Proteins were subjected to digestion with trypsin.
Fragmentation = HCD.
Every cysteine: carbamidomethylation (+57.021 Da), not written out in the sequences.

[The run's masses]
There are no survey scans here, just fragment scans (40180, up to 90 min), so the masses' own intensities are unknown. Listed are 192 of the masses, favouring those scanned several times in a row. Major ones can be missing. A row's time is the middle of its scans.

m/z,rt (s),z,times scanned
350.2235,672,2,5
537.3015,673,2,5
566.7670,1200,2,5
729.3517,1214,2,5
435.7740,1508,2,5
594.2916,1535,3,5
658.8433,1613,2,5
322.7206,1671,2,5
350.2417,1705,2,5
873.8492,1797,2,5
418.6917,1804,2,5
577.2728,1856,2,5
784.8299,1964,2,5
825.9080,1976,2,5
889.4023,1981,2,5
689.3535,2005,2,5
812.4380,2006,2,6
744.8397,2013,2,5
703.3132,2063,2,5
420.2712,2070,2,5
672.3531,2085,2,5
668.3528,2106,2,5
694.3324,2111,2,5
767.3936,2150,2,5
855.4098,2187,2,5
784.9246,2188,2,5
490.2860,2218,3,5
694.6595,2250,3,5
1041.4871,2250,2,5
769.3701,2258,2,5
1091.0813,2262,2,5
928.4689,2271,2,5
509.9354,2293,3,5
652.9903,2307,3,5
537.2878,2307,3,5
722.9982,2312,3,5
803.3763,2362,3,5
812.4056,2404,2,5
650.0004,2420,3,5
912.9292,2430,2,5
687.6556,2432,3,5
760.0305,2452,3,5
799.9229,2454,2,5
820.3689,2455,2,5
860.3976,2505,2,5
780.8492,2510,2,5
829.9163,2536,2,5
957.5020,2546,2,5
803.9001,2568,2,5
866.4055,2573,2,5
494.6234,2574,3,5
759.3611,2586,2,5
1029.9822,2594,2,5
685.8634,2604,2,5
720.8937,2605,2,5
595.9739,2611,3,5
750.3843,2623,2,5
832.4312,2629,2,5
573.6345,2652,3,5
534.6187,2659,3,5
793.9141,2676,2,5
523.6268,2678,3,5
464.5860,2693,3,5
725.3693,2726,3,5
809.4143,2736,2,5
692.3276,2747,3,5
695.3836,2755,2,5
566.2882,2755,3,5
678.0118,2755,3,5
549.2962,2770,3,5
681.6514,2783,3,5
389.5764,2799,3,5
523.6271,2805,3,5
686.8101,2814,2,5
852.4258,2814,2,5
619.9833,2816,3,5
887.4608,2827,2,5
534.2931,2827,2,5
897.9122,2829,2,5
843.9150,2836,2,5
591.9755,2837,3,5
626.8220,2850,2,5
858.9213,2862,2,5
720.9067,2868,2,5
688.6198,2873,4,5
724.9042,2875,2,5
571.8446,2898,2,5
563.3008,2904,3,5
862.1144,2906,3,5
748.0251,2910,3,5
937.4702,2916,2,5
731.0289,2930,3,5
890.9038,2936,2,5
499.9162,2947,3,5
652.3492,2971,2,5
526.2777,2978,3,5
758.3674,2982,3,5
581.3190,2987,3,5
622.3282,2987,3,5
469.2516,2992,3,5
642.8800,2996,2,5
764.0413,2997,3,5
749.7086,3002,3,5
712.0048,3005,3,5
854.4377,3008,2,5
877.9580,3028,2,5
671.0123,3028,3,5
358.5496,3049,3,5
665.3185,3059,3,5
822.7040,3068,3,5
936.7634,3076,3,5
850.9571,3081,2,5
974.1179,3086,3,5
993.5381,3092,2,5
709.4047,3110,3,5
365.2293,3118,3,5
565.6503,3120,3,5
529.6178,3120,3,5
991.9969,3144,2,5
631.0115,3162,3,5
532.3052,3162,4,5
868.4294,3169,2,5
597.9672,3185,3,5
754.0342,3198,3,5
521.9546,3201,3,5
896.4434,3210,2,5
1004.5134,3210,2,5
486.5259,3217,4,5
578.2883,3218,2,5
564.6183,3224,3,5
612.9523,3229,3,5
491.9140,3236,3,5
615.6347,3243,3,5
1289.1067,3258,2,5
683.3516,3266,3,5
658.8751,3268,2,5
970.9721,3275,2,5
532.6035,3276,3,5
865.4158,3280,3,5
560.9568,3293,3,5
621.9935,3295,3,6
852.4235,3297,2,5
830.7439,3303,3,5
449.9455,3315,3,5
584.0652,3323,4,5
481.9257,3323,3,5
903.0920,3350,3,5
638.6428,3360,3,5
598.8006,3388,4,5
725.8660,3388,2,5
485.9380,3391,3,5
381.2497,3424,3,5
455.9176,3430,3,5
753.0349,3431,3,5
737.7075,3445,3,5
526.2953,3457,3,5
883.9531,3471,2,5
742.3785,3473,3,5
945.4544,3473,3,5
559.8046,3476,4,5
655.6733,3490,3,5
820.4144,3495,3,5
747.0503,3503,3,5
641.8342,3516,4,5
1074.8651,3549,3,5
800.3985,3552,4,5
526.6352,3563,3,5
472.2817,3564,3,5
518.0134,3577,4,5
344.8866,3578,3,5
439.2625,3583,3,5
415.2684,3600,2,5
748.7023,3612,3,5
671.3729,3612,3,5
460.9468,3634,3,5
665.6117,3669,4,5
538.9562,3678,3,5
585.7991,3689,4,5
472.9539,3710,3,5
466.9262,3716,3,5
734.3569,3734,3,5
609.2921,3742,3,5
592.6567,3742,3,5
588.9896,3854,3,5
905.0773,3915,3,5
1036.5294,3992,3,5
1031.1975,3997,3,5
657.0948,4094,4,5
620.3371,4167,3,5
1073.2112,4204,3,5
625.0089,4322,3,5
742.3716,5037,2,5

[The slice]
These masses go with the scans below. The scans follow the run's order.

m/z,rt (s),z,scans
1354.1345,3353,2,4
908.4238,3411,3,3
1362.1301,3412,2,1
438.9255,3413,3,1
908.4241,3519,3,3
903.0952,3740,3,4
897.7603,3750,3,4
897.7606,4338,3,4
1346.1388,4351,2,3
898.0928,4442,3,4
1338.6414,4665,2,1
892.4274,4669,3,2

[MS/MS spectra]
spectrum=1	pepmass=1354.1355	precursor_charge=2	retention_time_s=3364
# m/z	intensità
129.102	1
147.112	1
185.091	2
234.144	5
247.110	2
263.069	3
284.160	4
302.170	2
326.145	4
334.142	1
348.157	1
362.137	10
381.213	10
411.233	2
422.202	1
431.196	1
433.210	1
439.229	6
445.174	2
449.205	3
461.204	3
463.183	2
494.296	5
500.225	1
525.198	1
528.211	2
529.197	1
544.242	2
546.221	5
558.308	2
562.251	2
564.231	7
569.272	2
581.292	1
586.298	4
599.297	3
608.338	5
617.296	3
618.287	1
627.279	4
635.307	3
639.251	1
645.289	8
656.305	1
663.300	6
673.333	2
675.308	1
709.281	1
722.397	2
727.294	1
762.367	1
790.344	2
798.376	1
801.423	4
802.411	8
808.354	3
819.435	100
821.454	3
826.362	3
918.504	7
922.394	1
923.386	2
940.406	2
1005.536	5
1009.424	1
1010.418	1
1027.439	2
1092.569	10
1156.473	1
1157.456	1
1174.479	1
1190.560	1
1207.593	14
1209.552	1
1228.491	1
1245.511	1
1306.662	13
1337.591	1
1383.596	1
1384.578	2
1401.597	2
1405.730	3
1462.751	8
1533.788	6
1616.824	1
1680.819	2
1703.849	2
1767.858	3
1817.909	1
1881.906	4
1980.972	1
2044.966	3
ID: TTVM[+15.9949]DVYNSM[+15.9949]AGVVDSSVPNNLFSK (confidence 99%)
Peak annotations: 147.112 -> y1 | 234.144 -> y2 | 381.213 -> y3 | 494.296 -> y4 | 608.338 -> y5 | 819.435 -> y7 | 918.504 -> y8 | 1005.536 -> y9 | 1092.569 -> y10 | 1207.593 -> y11 | 1306.662 -> y12 | 1405.730 -> y13 | 1462.751 -> y14 | 1533.788 -> y15 | 1680.819 -> y16 | 1767.858 -> y17 | 1881.906 -> y18 | 2044.966 -> y19 | 302.170 -> b3 | 449.205 -> b4 | 564.231 -> b5 | 663.300 -> b6 | 826.362 -> b7 | 940.406 -> b8 | 1027.439 -> b9 | 1174.479 -> b10 | 1245.511 -> b11 | 1401.597 -> b13 | 129.102 -> y1-H2O | 801.423 -> y7-H2O | 802.411 -> y7-NH3 | 1190.560 -> y11-NH3 | 1616.824 -> y16-CH4SO | 1703.849 -> y17-CH4SO | 1817.909 -> y18-CH4SO | 1980.972 -> y19-CH4SO | 185.091 -> b2-H2O | 284.160 -> b3-H2O | 431.196 -> b4-H2O | 546.221 -> b5-H2O | 645.289 -> b6-H2O | 762.367 -> b7-CH4SO | 808.354 -> b7-H2O | 922.394 -> b8-H2O | 923.386 -> b8-NH3 | 1009.424 -> b9-H2O | 1010.418 -> b9-NH3 | 1156.473 -> b10-H2O | 1157.456 -> b10-NH3 | 1228.491 -> b11-NH3 | 1383.596 -> b13-H2O | 1384.578 -> b13-NH3 | 635.307 -> a6 | 247.110 -> int VM[+15.9949] | 263.069 -> int M[+15.9949]D | 326.145 -> int PNN | 348.157 -> int TVM[+15.9949] | 362.137 -> int VM[+15.9949]D | 439.229 -> int PNNL | 461.204 -> int VM[+15.9949]DV | 463.183 -> int TVM[+15.9949]D | 525.198 -> int M[+15.9949]DVY | 586.298 -> int PNNLF | 673.333 -> int PNNLFS

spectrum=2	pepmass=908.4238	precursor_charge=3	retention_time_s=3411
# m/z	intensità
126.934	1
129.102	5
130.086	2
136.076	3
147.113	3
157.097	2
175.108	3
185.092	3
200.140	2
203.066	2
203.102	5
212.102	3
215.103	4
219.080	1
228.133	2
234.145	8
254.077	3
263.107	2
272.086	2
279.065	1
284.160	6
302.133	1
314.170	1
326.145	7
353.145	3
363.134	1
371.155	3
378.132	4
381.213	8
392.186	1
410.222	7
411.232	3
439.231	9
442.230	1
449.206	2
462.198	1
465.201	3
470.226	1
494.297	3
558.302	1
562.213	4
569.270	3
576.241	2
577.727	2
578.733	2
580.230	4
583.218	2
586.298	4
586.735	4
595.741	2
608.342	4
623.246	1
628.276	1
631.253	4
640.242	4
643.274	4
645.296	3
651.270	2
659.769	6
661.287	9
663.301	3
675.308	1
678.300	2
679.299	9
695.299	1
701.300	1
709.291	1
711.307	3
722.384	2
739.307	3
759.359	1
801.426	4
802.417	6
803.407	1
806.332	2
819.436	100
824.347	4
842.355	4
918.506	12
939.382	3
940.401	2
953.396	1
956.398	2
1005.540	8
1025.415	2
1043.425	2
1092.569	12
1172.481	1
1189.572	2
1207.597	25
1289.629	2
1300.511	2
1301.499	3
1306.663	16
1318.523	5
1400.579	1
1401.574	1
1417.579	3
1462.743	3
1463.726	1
Compared with scan 1, the neutral mass is about 15.99 Da heavier. Shared peaks include scan 1's y5, y7, y8, y9, y10, y11, y12 and y14. Shifted by that mass: that scan's b4 to 465.201, b5 to 580.230, b6 to 679.299, b7 to 842.355, b8 to 956.398.
ID: TTVM[+31.9898]DVYNSM[+15.9949]AGVVDSSVPNNLFSK (confidence 90%)
Peak annotations: 147.113 -> y1 | 234.145 -> y2 | 381.213 -> y3 | 494.297 -> y4 | 608.342 -> y5 | 722.384 -> y6 | 819.436 -> y7 | 410.222 -> y7^2+ | 918.506 -> y8 | 1005.540 -> y9 | 1092.569 -> y10 | 1207.597 -> y11 | 1306.663 -> y12 | 1462.743 -> y14 | 203.102 -> b2 | 465.201 -> b4 | 580.230 -> b5 | 679.299 -> b6 | 842.355 -> b7 | 956.398 -> b8 | 1043.425 -> b9 | 1318.523 -> b12 | 1417.579 -> b13 | 129.102 -> y1-H2O | 130.086 -> y1-NH3 | 801.426 -> y7-H2O | 802.417 -> y7-NH3 | 1189.572 -> y11-H2O | 1289.629 -> y12-NH3 | 185.092 -> b2-H2O | 284.160 -> b3-H2O | 562.213 -> b5-H2O | 661.287 -> b6-H2O | 824.347 -> b7-H2O | 939.382 -> b8-NH3 | 1025.415 -> b9-H2O | 1300.511 -> b12-H2O | 1301.499 -> b12-NH3 | 1400.579 -> b13-NH3 | 175.108 -> a2 | 157.097 -> int GV | 200.140 -> int NL-CO | 203.066 -> int DS | 212.102 -> int PN | 215.103 -> int DV | 219.080 -> int M[+15.9949]A | 228.133 -> int NL | 263.107 -> int VM[+31.9898] | 279.065 -> int M[+31.9898]D | 302.133 -> int VDS | 314.170 -> int VVD | 326.145 -> int PNN | 363.134 -> int SM[+15.9949]AG | 378.132 -> int VM[+31.9898]D | 439.231 -> int PNNL | 586.298 -> int PNNLF | 136.076 -> immonium Y | 1401.574 -> b13-NH3 iso1

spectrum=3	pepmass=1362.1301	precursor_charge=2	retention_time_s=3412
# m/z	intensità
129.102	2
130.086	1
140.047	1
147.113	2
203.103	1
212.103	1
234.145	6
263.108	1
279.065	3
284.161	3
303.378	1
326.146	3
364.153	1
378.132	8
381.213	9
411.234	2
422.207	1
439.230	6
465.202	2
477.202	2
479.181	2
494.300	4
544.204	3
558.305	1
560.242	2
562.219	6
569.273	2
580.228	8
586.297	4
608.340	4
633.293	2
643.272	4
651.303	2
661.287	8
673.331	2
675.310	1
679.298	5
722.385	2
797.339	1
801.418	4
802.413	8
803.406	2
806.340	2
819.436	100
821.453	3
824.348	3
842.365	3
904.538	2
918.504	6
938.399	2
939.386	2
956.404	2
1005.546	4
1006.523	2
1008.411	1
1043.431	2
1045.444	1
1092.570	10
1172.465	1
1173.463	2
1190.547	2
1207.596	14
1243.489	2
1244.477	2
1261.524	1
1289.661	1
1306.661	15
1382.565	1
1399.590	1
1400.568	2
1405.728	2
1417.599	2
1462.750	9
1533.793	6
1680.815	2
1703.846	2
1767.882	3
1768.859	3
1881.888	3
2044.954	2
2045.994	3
The same neutral mass as scan 2, at another charge and at about the same time. The peaks in common include scan 2's y6, y7, y8, y9, y10, y11, y12 and y14.
ID: TTVM[+31.9898]DVYNSM[+15.9949]AGVVDSSVPNNLFSK (confidence 90%)
Peak annotations: 147.113 -> y1 | 234.145 -> y2 | 381.213 -> y3 | 494.300 -> y4 | 608.340 -> y5 | 722.385 -> y6 | 819.436 -> y7 | 918.504 -> y8 | 1005.546 -> y9 | 1092.570 -> y10 | 1207.596 -> y11 | 1306.661 -> y12 | 1405.728 -> y13 | 1462.750 -> y14 | 1533.793 -> y15 | 1680.815 -> y16 | 1881.888 -> y18 | 2044.954 -> y19 | 203.103 -> b2 | 465.202 -> b4 | 580.228 -> b5 | 679.298 -> b6 | 842.365 -> b7 | 956.404 -> b8 | 1043.431 -> b9 | 1417.599 -> b13 | 129.102 -> y1-H2O | 130.086 -> y1-NH3 | 801.418 -> y7-H2O | 802.413 -> y7-NH3 | 284.161 -> b3-H2O | 562.219 -> b5-H2O | 661.287 -> b6-H2O | 824.348 -> b7-H2O | 938.399 -> b8-H2O | 939.386 -> b8-NH3 | 1172.465 -> b10-H2O | 1243.489 -> b11-H2O | 1244.477 -> b11-NH3 | 1399.590 -> b13-H2O | 1400.568 -> b13-NH3 | 651.303 -> a6 | 212.103 -> int PN | 263.108 -> int VM[+31.9898] | 279.065 -> int M[+31.9898]D | 326.146 -> int PNN | 364.153 -> int TVM[+31.9898] | 378.132 -> int VM[+31.9898]D | 439.230 -> int PNNL | 477.202 -> int VM[+31.9898]DV | 479.181 -> int TVM[+31.9898]D | 586.297 -> int PNNLF | 673.331 -> int PNNLFS | 1173.463 -> b10-H2O iso1

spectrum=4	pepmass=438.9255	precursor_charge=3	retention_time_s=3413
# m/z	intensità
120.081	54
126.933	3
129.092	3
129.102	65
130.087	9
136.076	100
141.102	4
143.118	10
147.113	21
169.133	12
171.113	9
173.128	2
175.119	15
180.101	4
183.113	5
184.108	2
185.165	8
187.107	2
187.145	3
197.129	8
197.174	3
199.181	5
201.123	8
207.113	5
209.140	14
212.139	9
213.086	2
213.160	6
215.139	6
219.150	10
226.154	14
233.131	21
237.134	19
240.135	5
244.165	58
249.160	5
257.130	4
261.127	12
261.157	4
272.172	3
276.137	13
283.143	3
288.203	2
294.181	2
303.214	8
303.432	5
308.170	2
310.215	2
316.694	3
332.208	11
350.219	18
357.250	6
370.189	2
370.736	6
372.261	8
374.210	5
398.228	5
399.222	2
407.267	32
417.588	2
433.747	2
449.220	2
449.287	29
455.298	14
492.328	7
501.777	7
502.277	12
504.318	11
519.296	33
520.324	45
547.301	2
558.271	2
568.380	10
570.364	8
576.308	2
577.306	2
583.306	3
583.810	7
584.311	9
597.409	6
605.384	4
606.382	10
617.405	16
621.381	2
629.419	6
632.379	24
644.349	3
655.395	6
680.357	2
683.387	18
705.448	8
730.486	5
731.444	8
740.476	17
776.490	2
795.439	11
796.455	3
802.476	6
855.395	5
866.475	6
ID: HVLVAYIM[+15.9949]KPK (confidence 99%)
Peak annotations: 147.113 -> y1 | 244.165 -> y2 | 372.261 -> y3 | 519.296 -> y4 | 632.379 -> y5 | 316.694 -> y5^2+ | 795.439 -> y6 | 398.228 -> y6^2+ | 866.475 -> y7 | 433.747 -> y7^2+ | 237.134 -> b2 | 350.219 -> b3 | 449.287 -> b4 | 520.324 -> b5 | 683.387 -> b6 | 129.102 -> y1-H2O | 130.087 -> y1-NH3 | 226.154 -> y2-H2O | 455.298 -> y4-CH4SO | 568.380 -> y5-CH4SO | 731.444 -> y6-CH4SO | 802.476 -> y7-CH4SO | 332.208 -> b3-H2O | 209.140 -> a2 | 492.328 -> a5 | 655.395 -> a6 | 143.118 -> int VA-CO | 171.113 -> int VA | 185.165 -> int VL-CO | 213.160 -> int VL | 233.131 -> int IM[+15.9949]-CO | 261.127 -> int IM[+15.9949] | 276.137 -> int M[+15.9949]K | 136.076 -> immonium Y

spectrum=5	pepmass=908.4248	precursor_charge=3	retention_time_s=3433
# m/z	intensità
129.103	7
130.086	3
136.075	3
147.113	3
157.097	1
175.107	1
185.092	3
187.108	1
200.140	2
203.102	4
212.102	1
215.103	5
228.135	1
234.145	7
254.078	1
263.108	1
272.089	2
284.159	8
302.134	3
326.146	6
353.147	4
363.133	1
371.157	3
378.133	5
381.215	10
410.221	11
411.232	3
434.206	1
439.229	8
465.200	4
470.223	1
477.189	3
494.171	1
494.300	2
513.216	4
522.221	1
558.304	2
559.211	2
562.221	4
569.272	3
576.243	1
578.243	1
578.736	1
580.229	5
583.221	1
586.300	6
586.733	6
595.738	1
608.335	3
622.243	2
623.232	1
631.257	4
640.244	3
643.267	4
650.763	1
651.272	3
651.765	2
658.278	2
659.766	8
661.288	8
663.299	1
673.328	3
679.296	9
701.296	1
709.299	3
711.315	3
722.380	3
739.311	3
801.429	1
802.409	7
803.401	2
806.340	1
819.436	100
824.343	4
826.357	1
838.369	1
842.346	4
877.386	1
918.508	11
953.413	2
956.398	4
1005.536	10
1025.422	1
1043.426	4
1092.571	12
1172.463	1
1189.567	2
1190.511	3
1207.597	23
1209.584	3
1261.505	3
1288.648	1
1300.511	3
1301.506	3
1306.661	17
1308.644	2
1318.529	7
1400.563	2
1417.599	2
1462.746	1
The same precursor as scan 2 and at about the same time. Shared peaks include that scan's y7, y7^2+, y8, y9, y10, y11, y12 and y14.
ID: TTVM[+31.9898]DVYNSM[+15.9949]AGVVDSSVPNNLFSK (confidence 90%)
Peak annotations: 147.113 -> y1 | 234.145 -> y2 | 381.215 -> y3 | 494.300 -> y4 | 608.335 -> y5 | 722.380 -> y6 | 819.436 -> y7 | 410.221 -> y7^2+ | 918.508 -> y8 | 1005.536 -> y9 | 1092.571 -> y10 | 1207.597 -> y11 | 1306.661 -> y12 | 1462.746 -> y14 | 203.102 -> b2 | 465.200 -> b4 | 580.229 -> b5 | 679.296 -> b6 | 956.398 -> b8 | 1043.426 -> b9 | 1261.505 -> b11 | 1318.529 -> b12 | 1417.599 -> b13 | 129.103 -> y1-H2O | 130.086 -> y1-NH3 | 801.429 -> y7-H2O | 802.409 -> y7-NH3 | 1288.648 -> y12-H2O | 185.092 -> b2-H2O | 284.159 -> b3-H2O | 562.221 -> b5-H2O | 661.288 -> b6-H2O | 824.343 -> b7-H2O | 1025.422 -> b9-H2O | 1172.463 -> b10-H2O | 1300.511 -> b12-H2O | 1301.506 -> b12-NH3 | 1400.563 -> b13-NH3 | 175.107 -> a2 | 157.097 -> int GV | 187.108 -> int SV | 200.140 -> int NL-CO | 212.102 -> int PN | 215.103 -> int DV | 228.135 -> int NL | 263.108 -> int VM[+31.9898] | 302.134 -> int VDS | 326.146 -> int PNN | 363.133 -> int SM[+15.9949]AG | 378.133 -> int VM[+31.9898]D | 439.229 -> int PNNL | 586.300 -> int PNNLF | 673.328 -> int PNNLFS | 136.075 -> immonium Y

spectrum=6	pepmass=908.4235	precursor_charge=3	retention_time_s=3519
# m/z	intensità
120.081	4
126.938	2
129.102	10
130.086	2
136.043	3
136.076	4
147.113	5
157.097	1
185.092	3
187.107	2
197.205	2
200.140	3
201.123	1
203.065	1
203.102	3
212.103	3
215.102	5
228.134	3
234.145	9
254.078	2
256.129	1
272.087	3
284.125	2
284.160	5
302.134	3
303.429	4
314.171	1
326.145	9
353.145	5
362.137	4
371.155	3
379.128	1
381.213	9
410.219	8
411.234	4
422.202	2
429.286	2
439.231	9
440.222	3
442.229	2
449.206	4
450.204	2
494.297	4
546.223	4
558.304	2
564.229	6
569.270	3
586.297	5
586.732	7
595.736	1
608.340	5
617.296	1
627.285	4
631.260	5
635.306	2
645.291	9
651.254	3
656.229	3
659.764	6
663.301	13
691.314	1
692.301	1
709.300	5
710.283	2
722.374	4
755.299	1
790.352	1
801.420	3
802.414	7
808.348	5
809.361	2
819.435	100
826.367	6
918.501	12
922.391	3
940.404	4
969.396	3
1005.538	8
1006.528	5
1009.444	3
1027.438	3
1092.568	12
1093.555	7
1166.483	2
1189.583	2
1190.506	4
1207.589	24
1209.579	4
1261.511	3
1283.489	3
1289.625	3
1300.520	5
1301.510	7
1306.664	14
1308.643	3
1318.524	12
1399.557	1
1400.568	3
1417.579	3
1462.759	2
The same precursor as scan 2, but 2 min later. A modification may sit on another residue here, which would move the fragments between the two sites. The peaks in common include that scan's y7, y7^2+, y8, y9, y10, y11, y12 and y14.
ID: TTVM[+15.9949]DVYNSM[+31.9898]AGVVDSSVPNNLFSK (confidence 90%)
Peak annotations: 147.113 -> y1 | 234.145 -> y2 | 381.213 -> y3 | 494.297 -> y4 | 608.340 -> y5 | 722.374 -> y6 | 819.435 -> y7 | 410.219 -> y7^2+ | 918.501 -> y8 | 1005.538 -> y9 | 1092.568 -> y10 | 1207.589 -> y11 | 1306.664 -> y12 | 1462.759 -> y14 | 203.102 -> b2 | 449.206 -> b4 | 564.229 -> b5 | 663.301 -> b6 | 826.367 -> b7 | 940.404 -> b8 | 1027.438 -> b9 | 1261.511 -> b11 | 1318.524 -> b12 | 1417.579 -> b13 | 129.102 -> y1-H2O | 130.086 -> y1-NH3 | 801.420 -> y7-H2O | 802.414 -> y7-NH3 | 1189.583 -> y11-H2O | 1289.625 -> y12-NH3 | 185.092 -> b2-H2O | 284.160 -> b3-H2O | 546.223 -> b5-H2O | 645.291 -> b6-H2O | 808.348 -> b7-H2O | 922.391 -> b8-H2O | 1300.520 -> b12-H2O | 1301.510 -> b12-NH3 | 1400.568 -> b13-NH3 | 635.306 -> a6 | 157.097 -> int GV | 187.107 -> int SV | 200.140 -> int NL-CO | 201.123 -> int TV | 203.065 -> int DS | 212.103 -> int PN | 215.102 -> int DV | 228.134 -> int NL | 284.125 -> int VDS-H2O | 302.134 -> int VDS | 314.171 -> int VVD | 326.145 -> int PNN | 362.137 -> int VM[+15.9949]D | 379.128 -> int SM[+31.9898]AG | 439.231 -> int PNNL | 586.297 -> int PNNLF | 120.081 -> immonium F | 136.076 -> immonium Y

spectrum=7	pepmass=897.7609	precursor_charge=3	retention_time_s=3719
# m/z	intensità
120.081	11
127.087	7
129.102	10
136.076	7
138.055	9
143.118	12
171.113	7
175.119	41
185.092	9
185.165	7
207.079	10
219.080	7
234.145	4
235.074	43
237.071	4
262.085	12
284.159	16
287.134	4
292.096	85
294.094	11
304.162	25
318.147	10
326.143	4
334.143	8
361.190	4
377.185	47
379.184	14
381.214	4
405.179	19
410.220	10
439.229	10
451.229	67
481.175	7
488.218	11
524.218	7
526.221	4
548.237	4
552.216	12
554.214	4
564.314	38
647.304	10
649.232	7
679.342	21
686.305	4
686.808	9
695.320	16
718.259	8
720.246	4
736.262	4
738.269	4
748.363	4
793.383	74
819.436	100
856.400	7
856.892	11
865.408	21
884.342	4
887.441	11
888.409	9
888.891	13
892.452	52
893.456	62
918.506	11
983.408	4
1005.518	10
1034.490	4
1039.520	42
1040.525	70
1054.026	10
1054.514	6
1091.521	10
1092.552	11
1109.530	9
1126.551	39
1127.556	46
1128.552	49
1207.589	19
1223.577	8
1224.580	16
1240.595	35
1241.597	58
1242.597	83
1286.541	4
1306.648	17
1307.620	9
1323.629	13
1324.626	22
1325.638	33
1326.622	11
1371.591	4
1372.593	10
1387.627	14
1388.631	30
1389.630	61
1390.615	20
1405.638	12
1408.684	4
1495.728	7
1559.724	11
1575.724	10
Against scan 1, this peptide measures about 16.00 Da lighter. Shared peaks include scan 1's y2, y3, y7, y8, y9, y10, y11 and y12. Shifted by that mass: scan 1's b5 to 548.237, b6 to 647.304.
ID: TTVMDVYNSM[+15.9949]AGVVDSSVPNNLFSK (confidence 90%)
Peak annotations: 234.145 -> y2 | 381.214 -> y3 | 819.436 -> y7 | 410.220 -> y7^2+ | 918.506 -> y8 | 1005.518 -> y9 | 1092.552 -> y10 | 1207.589 -> y11 | 1306.648 -> y12 | 548.237 -> b5 | 647.304 -> b6 | 1286.541 -> b12 | 129.102 -> y1-H2O | 185.092 -> b2-H2O | 284.159 -> b3-H2O | 120.081 -> immonium F | 136.076 -> immonium Y

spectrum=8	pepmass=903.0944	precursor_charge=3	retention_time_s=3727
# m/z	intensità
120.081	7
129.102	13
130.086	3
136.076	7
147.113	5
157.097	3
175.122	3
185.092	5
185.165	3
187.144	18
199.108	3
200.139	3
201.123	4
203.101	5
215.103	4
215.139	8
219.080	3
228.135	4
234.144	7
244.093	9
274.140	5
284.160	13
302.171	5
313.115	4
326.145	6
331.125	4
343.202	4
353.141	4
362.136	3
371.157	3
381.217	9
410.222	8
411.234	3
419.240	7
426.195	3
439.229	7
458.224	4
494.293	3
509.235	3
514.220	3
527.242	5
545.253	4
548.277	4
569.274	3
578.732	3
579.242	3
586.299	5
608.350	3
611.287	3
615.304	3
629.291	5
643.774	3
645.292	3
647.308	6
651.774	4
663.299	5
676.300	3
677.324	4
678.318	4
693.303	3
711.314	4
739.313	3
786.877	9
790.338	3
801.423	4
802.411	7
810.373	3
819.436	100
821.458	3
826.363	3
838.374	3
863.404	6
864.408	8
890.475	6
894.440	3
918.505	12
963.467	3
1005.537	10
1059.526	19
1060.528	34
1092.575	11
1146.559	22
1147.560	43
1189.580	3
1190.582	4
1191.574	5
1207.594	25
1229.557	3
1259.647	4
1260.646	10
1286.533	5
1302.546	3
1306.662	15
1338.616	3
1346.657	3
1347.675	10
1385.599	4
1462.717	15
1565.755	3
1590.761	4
Same neutral mass as scan 1, at another charge, but 6 min later. The peaks in common include that scan's y3, y4, y7, y8, y9, y10, y11 and y12.
ID: TTVM[+15.9949]DVYNSM[+15.9949]AGVVDSSVPNNLFSK (confidence 99%)
Peak annotations: 147.113 -> y1 | 234.144 -> y2 | 381.217 -> y3 | 494.293 -> y4 | 819.436 -> y7 | 410.222 -> y7^2+ | 918.505 -> y8 | 1005.537 -> y9 | 1092.575 -> y10 | 1207.594 -> y11 | 1306.662 -> y12 | 203.101 -> b2 | 302.171 -> b3 | 663.299 -> b6 | 826.363 -> b7 | 1302.546 -> b12 | 129.102 -> y1-H2O | 130.086 -> y1-NH3 | 801.423 -> y7-H2O | 802.411 -> y7-NH3 | 1189.580 -> y11-H2O | 185.092 -> b2-H2O | 284.160 -> b3-H2O | 645.292 -> b6-H2O | 228.135 -> int AGV | 274.140 -> int SSV | 326.145 -> int PNN | 362.136 -> int VM[+15.9949]D | 439.229 -> int PNNL | 586.299 -> int PNNLF | 120.081 -> immonium F | 136.076 -> immonium Y | 1190.582 -> y11-H2O iso1

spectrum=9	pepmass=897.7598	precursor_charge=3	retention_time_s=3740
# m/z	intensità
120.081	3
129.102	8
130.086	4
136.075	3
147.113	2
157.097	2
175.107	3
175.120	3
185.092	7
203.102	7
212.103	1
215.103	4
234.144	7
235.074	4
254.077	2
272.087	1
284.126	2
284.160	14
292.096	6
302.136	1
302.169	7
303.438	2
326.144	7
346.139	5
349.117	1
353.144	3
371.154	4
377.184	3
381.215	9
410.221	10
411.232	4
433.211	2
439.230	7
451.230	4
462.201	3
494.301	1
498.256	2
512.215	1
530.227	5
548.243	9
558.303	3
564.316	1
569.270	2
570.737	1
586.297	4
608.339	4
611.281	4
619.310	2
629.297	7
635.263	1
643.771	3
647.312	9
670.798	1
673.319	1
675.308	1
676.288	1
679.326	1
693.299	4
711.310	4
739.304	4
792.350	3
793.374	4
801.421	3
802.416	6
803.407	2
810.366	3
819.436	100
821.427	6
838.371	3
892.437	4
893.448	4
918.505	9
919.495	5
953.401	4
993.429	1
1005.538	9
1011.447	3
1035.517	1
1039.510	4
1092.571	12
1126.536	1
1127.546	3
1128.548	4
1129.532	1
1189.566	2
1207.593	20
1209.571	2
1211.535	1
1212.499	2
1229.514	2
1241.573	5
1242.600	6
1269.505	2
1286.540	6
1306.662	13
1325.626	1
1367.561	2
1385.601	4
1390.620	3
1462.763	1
The same precursor as scan 7 and at about the same time. Shared peaks include scan 7's y3, y7, y7^2+, y8, y9, y10, y11 and y12.
ID: TTVMDVYNSM[+15.9949]AGVVDSSVPNNLFSK (confidence 99%)
Peak annotations: 147.113 -> y1 | 234.144 -> y2 | 381.215 -> y3 | 494.301 -> y4 | 608.339 -> y5 | 819.436 -> y7 | 410.221 -> y7^2+ | 918.505 -> y8 | 1005.538 -> y9 | 1092.571 -> y10 | 1207.593 -> y11 | 1306.662 -> y12 | 1462.763 -> y14 | 203.102 -> b2 | 302.169 -> b3 | 433.211 -> b4 | 548.243 -> b5 | 647.312 -> b6 | 810.366 -> b7 | 1011.447 -> b9 | 1229.514 -> b11 | 1286.540 -> b12 | 1385.601 -> b13 | 129.102 -> y1-H2O | 130.086 -> y1-NH3 | 801.421 -> y7-H2O | 802.416 -> y7-NH3 | 185.092 -> b2-H2O | 284.160 -> b3-H2O | 530.227 -> b5-H2O | 629.297 -> b6-H2O | 792.350 -> b7-H2O | 993.429 -> b9-H2O | 1212.499 -> b11-NH3 | 1269.505 -> b12-NH3 | 175.107 -> a2 | 619.310 -> a6 | 157.097 -> int GV | 212.103 -> int PN | 215.103 -> int DV | 235.074 -> int SM[+15.9949] | 284.126 -> int VDS-H2O | 302.136 -> int VDS | 326.144 -> int PNN | 349.117 -> int NSM[+15.9949] | 377.184 -> int VYN | 439.230 -> int PNNL | 586.297 -> int PNNLF | 120.081 -> immonium F | 136.075 -> immonium Y

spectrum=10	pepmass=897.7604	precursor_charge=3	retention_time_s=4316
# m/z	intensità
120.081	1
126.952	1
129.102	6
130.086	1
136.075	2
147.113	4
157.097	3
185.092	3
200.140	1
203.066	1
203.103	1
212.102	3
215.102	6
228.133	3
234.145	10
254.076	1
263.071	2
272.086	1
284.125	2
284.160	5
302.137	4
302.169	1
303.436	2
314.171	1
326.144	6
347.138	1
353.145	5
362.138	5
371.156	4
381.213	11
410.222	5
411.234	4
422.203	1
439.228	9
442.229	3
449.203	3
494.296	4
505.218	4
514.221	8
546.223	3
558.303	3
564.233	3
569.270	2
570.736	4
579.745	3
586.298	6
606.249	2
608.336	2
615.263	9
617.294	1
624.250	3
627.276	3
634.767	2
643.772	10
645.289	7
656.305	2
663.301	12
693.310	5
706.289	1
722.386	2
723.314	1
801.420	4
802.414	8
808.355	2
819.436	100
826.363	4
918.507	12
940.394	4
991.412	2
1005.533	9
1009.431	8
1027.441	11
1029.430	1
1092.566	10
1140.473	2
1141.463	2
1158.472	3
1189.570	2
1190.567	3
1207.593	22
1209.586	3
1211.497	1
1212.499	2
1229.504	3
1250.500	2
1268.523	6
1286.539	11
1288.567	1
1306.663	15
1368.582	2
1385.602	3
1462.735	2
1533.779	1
Same precursor as scan 7, but 10 min later. A modification may sit on another residue here, which would move the fragments between the two sites. The peaks in common include that scan's y3, y7, y7^2+, y8, y9, y10, y11 and y12.
ID: TTVM[+15.9949]DVYNSMAGVVDSSVPNNLFSK (confidence 99%)
Peak annotations: 147.113 -> y1 | 234.145 -> y2 | 381.213 -> y3 | 494.296 -> y4 | 608.336 -> y5 | 722.386 -> y6 | 819.436 -> y7 | 410.222 -> y7^2+ | 918.507 -> y8 | 1005.533 -> y9 | 1092.566 -> y10 | 1207.593 -> y11 | 1306.663 -> y12 | 1462.735 -> y14 | 1533.779 -> y15 | 203.103 -> b2 | 302.169 -> b3 | 449.203 -> b4 | 564.233 -> b5 | 663.301 -> b6 | 826.363 -> b7 | 1027.441 -> b9 | 1158.472 -> b10 | 1229.504 -> b11 | 1286.539 -> b12 | 1385.602 -> b13 | 129.102 -> y1-H2O | 130.086 -> y1-NH3 | 801.420 -> y7-H2O | 802.414 -> y7-NH3 | 1189.570 -> y11-H2O | 1190.567 -> y11-NH3 | 185.092 -> b2-H2O | 284.160 -> b3-H2O | 546.223 -> b5-H2O | 645.289 -> b6-H2O | 808.355 -> b7-H2O | 1009.431 -> b9-H2O | 1140.473 -> b10-H2O | 1141.463 -> b10-NH3 | 1211.497 -> b11-H2O | 1212.499 -> b11-NH3 | 1268.523 -> b12-H2O | 1368.582 -> b13-NH3 | 157.097 -> int GV | 200.140 -> int NL-CO | 203.066 -> int DS | 212.102 -> int PN | 215.102 -> int DV | 228.133 -> int NL | 263.071 -> int M[+15.9949]D | 284.125 -> int VDS-H2O | 302.137 -> int VDS | 314.171 -> int VVD | 326.144 -> int PNN | 347.138 -> int SMAG | 362.138 -> int VM[+15.9949]D | 439.228 -> int PNNL | 586.298 -> int PNNLF | 120.081 -> immonium F | 136.075 -> immonium Y

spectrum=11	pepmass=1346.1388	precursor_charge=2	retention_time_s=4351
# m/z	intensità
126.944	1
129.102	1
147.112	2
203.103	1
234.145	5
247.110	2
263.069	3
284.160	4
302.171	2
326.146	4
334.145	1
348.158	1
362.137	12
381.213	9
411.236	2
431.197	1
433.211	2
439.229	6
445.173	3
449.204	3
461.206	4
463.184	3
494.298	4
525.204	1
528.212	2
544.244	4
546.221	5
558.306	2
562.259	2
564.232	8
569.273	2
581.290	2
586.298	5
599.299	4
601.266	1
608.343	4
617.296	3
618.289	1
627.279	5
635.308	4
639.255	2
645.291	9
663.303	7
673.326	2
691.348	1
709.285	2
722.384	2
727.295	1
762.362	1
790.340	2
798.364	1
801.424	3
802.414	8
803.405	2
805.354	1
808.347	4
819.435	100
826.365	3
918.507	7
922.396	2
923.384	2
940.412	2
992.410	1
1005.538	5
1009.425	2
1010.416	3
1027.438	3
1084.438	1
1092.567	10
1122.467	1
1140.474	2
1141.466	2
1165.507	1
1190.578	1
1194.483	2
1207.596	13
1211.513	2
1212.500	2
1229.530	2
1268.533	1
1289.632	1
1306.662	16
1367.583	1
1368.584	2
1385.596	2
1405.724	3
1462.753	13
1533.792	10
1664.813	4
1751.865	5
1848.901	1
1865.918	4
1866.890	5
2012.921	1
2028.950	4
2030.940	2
The same neutral mass as scan 7, in a different charge state, but 11 min later. A modification may sit on another residue here, which would move the fragments between the two sites. The peaks in common include that scan's y2, y3, y7, y8, y9, y10, y11 and y12.
ID: TTVM[+15.9949]DVYNSMAGVVDSSVPNNLFSK (confidence 99%)
Peak annotations: 147.112 -> y1 | 234.145 -> y2 | 381.213 -> y3 | 494.298 -> y4 | 608.343 -> y5 | 722.384 -> y6 | 819.435 -> y7 | 918.507 -> y8 | 1005.538 -> y9 | 1092.567 -> y10 | 1207.596 -> y11 | 1306.662 -> y12 | 1405.724 -> y13 | 1462.753 -> y14 | 1533.792 -> y15 | 1664.813 -> y16 | 1751.865 -> y17 | 1865.918 -> y18 | 2028.950 -> y19 | 203.103 -> b2 | 302.171 -> b3 | 449.204 -> b4 | 564.232 -> b5 | 663.303 -> b6 | 826.365 -> b7 | 940.412 -> b8 | 1027.438 -> b9 | 1229.530 -> b11 | 1385.596 -> b13 | 129.102 -> y1-H2O | 801.424 -> y7-H2O | 802.414 -> y7-NH3 | 1190.578 -> y11-NH3 | 1289.632 -> y12-NH3 | 284.160 -> b3-H2O | 431.197 -> b4-H2O | 546.221 -> b5-H2O | 599.299 -> b6-CH4SO | 645.291 -> b6-H2O | 762.362 -> b7-CH4SO | 808.347 -> b7-H2O | 922.396 -> b8-H2O | 923.384 -> b8-NH3 | 1009.425 -> b9-H2O | 1010.416 -> b9-NH3 | 1140.474 -> b10-H2O | 1141.466 -> b10-NH3 | 1211.513 -> b11-H2O | 1212.500 -> b11-NH3 | 1268.533 -> b12-H2O | 1367.583 -> b13-H2O | 1368.584 -> b13-NH3 | 635.308 -> a6 | 798.364 -> a7 | 247.110 -> int VM[+15.9949] | 263.069 -> int M[+15.9949]D | 326.146 -> int PNN | 348.158 -> int TVM[+15.9949] | 362.137 -> int VM[+15.9949]D | 439.229 -> int PNNL | 461.206 -> int VM[+15.9949]DV | 463.184 -> int TVM[+15.9949]D | 525.204 -> int M[+15.9949]DVY | 586.298 -> int PNNLF | 673.326 -> int PNNLFS

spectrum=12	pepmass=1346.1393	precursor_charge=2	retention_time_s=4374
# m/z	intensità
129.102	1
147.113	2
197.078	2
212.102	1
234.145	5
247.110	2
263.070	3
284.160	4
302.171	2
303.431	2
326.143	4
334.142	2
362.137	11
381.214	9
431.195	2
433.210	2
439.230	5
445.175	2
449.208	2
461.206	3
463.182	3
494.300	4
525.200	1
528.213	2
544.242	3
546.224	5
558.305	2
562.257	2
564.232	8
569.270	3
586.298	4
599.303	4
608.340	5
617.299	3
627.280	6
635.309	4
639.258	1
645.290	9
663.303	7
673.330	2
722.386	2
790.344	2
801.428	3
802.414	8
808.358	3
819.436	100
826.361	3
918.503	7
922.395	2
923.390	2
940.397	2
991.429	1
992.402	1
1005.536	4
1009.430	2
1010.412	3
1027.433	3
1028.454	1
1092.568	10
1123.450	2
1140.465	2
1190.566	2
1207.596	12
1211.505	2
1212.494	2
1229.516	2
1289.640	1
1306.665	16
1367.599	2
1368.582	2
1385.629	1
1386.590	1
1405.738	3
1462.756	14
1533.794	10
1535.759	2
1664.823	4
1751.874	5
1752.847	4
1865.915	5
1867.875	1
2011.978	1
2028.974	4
The same precursor as scan 11 and at about the same time. Recurring here: that scan's y12, y13, y14, y15, y16, y17, y18 and y19.
ID: TTVM[+15.9949]DVYNSMAGVVDSSVPNNLFSK (confidence 99%)
Peak annotations: 147.113 -> y1 | 234.145 -> y2 | 381.214 -> y3 | 494.300 -> y4 | 608.340 -> y5 | 722.386 -> y6 | 819.436 -> y7 | 918.503 -> y8 | 1005.536 -> y9 | 1092.568 -> y10 | 1207.596 -> y11 | 1306.665 -> y12 | 1405.738 -> y13 | 1462.756 -> y14 | 1533.794 -> y15 | 1664.823 -> y16 | 1751.874 -> y17 | 1865.915 -> y18 | 2028.974 -> y19 | 302.171 -> b3 | 449.208 -> b4 | 564.232 -> b5 | 663.303 -> b6 | 826.361 -> b7 | 940.397 -> b8 | 1027.433 -> b9 | 1229.516 -> b11 | 1385.629 -> b13 | 129.102 -> y1-H2O | 801.428 -> y7-H2O | 802.414 -> y7-NH3 | 1190.566 -> y11-NH3 | 1289.640 -> y12-NH3 | 284.160 -> b3-H2O | 431.195 -> b4-H2O | 546.224 -> b5-H2O | 599.303 -> b6-CH4SO | 645.290 -> b6-H2O | 808.358 -> b7-H2O | 922.395 -> b8-H2O | 923.390 -> b8-NH3 | 1009.430 -> b9-H2O | 1010.412 -> b9-NH3 | 1140.465 -> b10-H2O | 1211.505 -> b11-H2O | 1212.494 -> b11-NH3 | 1367.599 -> b13-H2O | 1368.582 -> b13-NH3 | 635.309 -> a6 | 212.102 -> int PN | 247.110 -> int VM[+15.9949] | 263.070 -> int M[+15.9949]D | 326.143 -> int PNN | 362.137 -> int VM[+15.9949]D | 439.230 -> int PNNL | 461.206 -> int VM[+15.9949]DV | 525.200 -> int M[+15.9949]DVY | 586.298 -> int PNNLF | 673.330 -> int PNNLFS

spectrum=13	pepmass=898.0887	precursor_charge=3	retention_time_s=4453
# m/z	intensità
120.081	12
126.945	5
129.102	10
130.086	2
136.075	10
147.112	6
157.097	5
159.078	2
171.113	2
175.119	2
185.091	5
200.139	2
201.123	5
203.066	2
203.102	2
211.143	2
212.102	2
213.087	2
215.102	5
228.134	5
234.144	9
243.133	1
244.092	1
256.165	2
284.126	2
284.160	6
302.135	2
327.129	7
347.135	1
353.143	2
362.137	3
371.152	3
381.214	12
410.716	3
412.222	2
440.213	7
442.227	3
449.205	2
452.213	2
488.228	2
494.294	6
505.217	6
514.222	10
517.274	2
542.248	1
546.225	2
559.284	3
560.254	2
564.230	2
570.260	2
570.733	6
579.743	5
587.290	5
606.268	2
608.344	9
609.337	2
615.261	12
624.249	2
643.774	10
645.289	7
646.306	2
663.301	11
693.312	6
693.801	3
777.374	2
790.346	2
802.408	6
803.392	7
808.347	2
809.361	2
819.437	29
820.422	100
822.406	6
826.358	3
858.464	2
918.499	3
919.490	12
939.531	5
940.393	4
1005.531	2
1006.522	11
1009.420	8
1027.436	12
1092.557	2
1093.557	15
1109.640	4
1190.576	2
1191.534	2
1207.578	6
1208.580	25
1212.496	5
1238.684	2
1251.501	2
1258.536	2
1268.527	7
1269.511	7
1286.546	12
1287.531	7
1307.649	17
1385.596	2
Against scan 12, the neutral mass is about 0.98 Da heavier. Shared peaks include that scan's b7, b8, b9, y1, y2, y3, y4 and y5. Moved by the same mass: that scan's y7 to 820.422, y8 to 919.490, y9 to 1006.522, y10 to 1093.557, y11 to 1208.580.
ID: TTVM[+15.9949]DVYNSMAGVVDSSVPN[+0.9840]NLFSK (confidence 80%) or TTVM[+15.9949]DVYNSMAGVVDSSVPNN[+0.9840]LFSK (confidence 15%)
Peak annotations for the leading candidate: 147.112 -> y1 | 234.144 -> y2 | 381.214 -> y3 | 494.294 -> y4 | 608.344 -> y5 | 820.422 -> y7 | 410.716 -> y7^2+ | 919.490 -> y8 | 1006.522 -> y9 | 1093.557 -> y10 | 1208.580 -> y11 | 1307.649 -> y12 | 203.102 -> b2 | 449.205 -> b4 | 564.230 -> b5 | 663.301 -> b6 | 826.358 -> b7 | 940.393 -> b8 | 1027.436 -> b9 | 1286.546 -> b12 | 1385.596 -> b13 | 129.102 -> y1-H2O | 130.086 -> y1-NH3 | 802.408 -> y7-H2O | 803.392 -> y7-NH3 | 1190.576 -> y11-H2O | 1191.534 -> y11-NH3 | 185.091 -> b2-H2O | 284.160 -> b3-H2O | 546.225 -> b5-H2O | 645.289 -> b6-H2O | 808.347 -> b7-H2O | 1009.420 -> b9-H2O | 1212.496 -> b11-NH3 | 1268.527 -> b12-H2O | 1269.511 -> b12-NH3 | 1258.536 -> a12 | 157.097 -> int GV | 200.139 -> int NL-CO | 201.123 -> int TV | 203.066 -> int DS | 213.087 -> int PN[+0.9840] | 215.102 -> int DV | 228.134 -> int NL | 256.165 -> int GVV | 284.126 -> int VDS-H2O | 302.135 -> int VDS | 327.129 -> int PN[+0.9840]N | 347.135 -> int SMAG | 362.137 -> int VM[+15.9949]D | 440.213 -> int PN[+0.9840]NL | 120.081 -> immonium F | 136.075 -> immonium Y

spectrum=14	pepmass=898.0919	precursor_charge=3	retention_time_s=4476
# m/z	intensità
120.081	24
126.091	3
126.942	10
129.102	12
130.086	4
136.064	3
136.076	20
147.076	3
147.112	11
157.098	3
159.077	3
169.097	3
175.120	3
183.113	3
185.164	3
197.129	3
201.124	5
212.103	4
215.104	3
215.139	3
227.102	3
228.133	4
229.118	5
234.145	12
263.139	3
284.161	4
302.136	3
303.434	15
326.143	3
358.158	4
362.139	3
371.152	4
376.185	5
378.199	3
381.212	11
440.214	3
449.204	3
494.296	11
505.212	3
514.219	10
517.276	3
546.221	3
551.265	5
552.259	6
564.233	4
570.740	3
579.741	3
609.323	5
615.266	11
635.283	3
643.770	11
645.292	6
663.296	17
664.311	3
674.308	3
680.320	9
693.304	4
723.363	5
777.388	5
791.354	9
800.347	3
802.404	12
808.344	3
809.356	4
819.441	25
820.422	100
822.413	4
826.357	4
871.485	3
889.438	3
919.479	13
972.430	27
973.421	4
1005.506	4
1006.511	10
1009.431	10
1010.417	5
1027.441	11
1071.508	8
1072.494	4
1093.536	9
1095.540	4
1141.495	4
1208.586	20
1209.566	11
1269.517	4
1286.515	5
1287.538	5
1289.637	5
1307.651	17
Against scan 12, the neutral mass is about 0.99 Da heavier. The peaks in common include that scan's b5, b6, b7, b9, y1, y2, y3 and y4. Shifted by that mass: that scan's y5 to 609.323, y6 to 723.363, y7 to 820.422, y8 to 919.479, y9 to 1006.511.
ID: TTVM[+15.9949]DVYNSMAGVVDSSVPNN[+0.9840]LFSK (confidence 90%) or TTVM[+15.9949]DVYNSMAGVVDSSVPN[+0.9840]NLFSK (confidence 5%)
Peak annotations for the leading candidate: 147.112 -> y1 | 234.145 -> y2 | 381.212 -> y3 | 494.296 -> y4 | 609.323 -> y5 | 723.363 -> y6 | 820.422 -> y7 | 919.479 -> y8 | 1006.511 -> y9 | 1093.536 -> y10 | 1208.586 -> y11 | 1307.651 -> y12 | 449.204 -> b4 | 564.233 -> b5 | 663.296 -> b6 | 826.357 -> b7 | 1027.441 -> b9 | 1286.515 -> b12 | 129.102 -> y1-H2O | 130.086 -> y1-NH3 | 802.404 -> y7-H2O | 1289.637 -> y12-H2O | 284.161 -> b3-H2O | 546.221 -> b5-H2O | 645.292 -> b6-H2O | 808.344 -> b7-H2O | 1009.431 -> b9-H2O | 1010.417 -> b9-NH3 | 1269.517 -> b12-NH3 | 157.098 -> int GV | 183.113 -> int TV-H2O | 197.129 -> int VP | 201.124 -> int TV | 212.103 -> int PN | 215.104 -> int DV | 228.133 -> int AGV | 229.118 -> int N[+0.9840]L | 263.139 -> int VY | 362.139 -> int VM[+15.9949]D | 376.185 -> int N[+0.9840]LF | 440.214 -> int PNN[+0.9840]L | 674.308 -> int PNN[+0.9840]LFS | 120.081 -> immonium F | 136.076 -> immonium Y

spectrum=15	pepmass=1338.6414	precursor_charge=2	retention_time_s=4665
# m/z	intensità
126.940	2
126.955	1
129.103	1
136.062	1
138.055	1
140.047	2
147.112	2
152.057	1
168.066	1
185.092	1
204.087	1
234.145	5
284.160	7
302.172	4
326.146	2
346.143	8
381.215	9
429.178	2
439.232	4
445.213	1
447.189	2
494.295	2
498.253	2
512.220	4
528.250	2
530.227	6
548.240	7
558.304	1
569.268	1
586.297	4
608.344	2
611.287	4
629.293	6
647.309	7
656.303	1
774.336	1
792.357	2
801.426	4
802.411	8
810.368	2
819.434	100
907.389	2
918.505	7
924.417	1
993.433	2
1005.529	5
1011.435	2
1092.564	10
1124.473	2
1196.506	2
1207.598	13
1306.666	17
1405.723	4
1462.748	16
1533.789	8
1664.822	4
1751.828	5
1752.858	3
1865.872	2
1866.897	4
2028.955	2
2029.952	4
ID: TTVMDVYNSMAGVVDSSVPNNLFSK via the M+1 peak (confidence 99%)
Peak annotations: 147.112 -> y1 | 234.145 -> y2 | 381.215 -> y3 | 494.295 -> y4 | 608.344 -> y5 | 819.434 -> y7 | 918.505 -> y8 | 1005.529 -> y9 | 1092.564 -> y10 | 1207.598 -> y11 | 1306.666 -> y12 | 1405.723 -> y13 | 1462.748 -> y14 | 1533.789 -> y15 | 1664.822 -> y16 | 1751.828 -> y17 | 1865.872 -> y18 | 2028.955 -> y19 | 302.172 -> b3 | 548.240 -> b5 | 647.309 -> b6 | 810.368 -> b7 | 924.417 -> b8 | 1011.435 -> b9 | 129.103 -> y1-H2O | 801.426 -> y7-H2O | 802.411 -> y7-NH3 | 185.092 -> b2-H2O | 284.160 -> b3-H2O | 530.227 -> b5-H2O | 629.293 -> b6-H2O | 792.357 -> b7-H2O | 907.389 -> b8-NH3 | 993.433 -> b9-H2O | 1124.473 -> b10-H2O | 1196.506 -> b11-NH3 | 326.146 -> int PNN | 346.143 -> int VMD | 439.232 -> int PNNL | 445.213 -> int VMDV | 447.189 -> int TVMD | 586.297 -> int PNNLF | 2029.952 -> y19 iso1

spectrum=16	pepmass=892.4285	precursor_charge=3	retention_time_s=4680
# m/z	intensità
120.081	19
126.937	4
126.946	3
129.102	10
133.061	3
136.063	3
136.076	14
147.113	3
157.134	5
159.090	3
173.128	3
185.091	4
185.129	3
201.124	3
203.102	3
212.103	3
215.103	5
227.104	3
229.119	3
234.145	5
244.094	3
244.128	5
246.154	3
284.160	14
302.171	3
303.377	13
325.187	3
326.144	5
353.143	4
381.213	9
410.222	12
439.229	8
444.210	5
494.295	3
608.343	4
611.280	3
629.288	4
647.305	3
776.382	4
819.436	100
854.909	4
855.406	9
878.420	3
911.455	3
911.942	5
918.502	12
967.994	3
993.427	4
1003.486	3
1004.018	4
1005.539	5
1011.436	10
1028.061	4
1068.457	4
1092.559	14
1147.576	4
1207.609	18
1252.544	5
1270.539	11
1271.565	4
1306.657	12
Compared with scan 9, the neutral mass is about 15.99 Da lighter. The peaks in common include scan 9's y5, y7, y7^2+, y8, y9, y10, y11 and y12. Shifted by that mass: that scan's b12 to 1270.539.
ID: TTVMDVYNSMAGVVDSSVPNNLFSK (confidence 99%)
Peak annotations: 147.113 -> y1 | 234.145 -> y2 | 381.213 -> y3 | 494.295 -> y4 | 608.343 -> y5 | 819.436 -> y7 | 410.222 -> y7^2+ | 918.502 -> y8 | 1005.539 -> y9 | 1092.559 -> y10 | 1207.609 -> y11 | 1306.657 -> y12 | 203.102 -> b2 | 302.171 -> b3 | 647.305 -> b6 | 1011.436 -> b9 | 1270.539 -> b12 | 129.102 -> y1-H2O | 185.091 -> b2-H2O | 284.160 -> b3-H2O | 629.288 -> b6-H2O | 993.427 -> b9-H2O | 1252.544 -> b12-H2O | 173.128 -> int TV-CO | 201.124 -> int TV | 212.103 -> int PN | 215.103 -> int DV | 326.144 -> int PNN | 439.229 -> int PNNL | 120.081 -> immonium F | 136.076 -> immonium Y

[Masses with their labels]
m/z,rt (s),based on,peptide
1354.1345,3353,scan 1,TTVM[+15.9949]DVYNSM[+15.9949]AGVVDSSVPNNLFSK
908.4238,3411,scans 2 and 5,TTVM[+31.9898]DVYNSM[+15.9949]AGVVDSSVPNNLFSK
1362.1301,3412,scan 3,TTVM[+31.9898]DVYNSM[+15.9949]AGVVDSSVPNNLFSK
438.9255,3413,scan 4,HVLVAYIM[+15.9949]KPK
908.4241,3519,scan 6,TTVM[+15.9949]DVYNSM[+31.9898]AGVVDSSVPNNLFSK
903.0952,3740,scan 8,TTVM[+15.9949]DVYNSM[+15.9949]AGVVDSSVPNNLFSK
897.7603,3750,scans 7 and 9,TTVMDVYNSM[+15.9949]AGVVDSSVPNNLFSK
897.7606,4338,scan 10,TTVM[+15.9949]DVYNSMAGVVDSSVPNNLFSK
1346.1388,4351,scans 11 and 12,TTVM[+15.9949]DVYNSMAGVVDSSVPNNLFSK
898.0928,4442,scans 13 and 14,TTVM[+15.9949]DVYNSMAGVVDSSVPNN[+0.9840]LFSK (site uncertain)
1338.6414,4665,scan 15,TTVMDVYNSMAGVVDSSVPNNLFSK via the M+1 peak
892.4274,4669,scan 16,TTVMDVYNSMAGVVDSSVPNNLFSK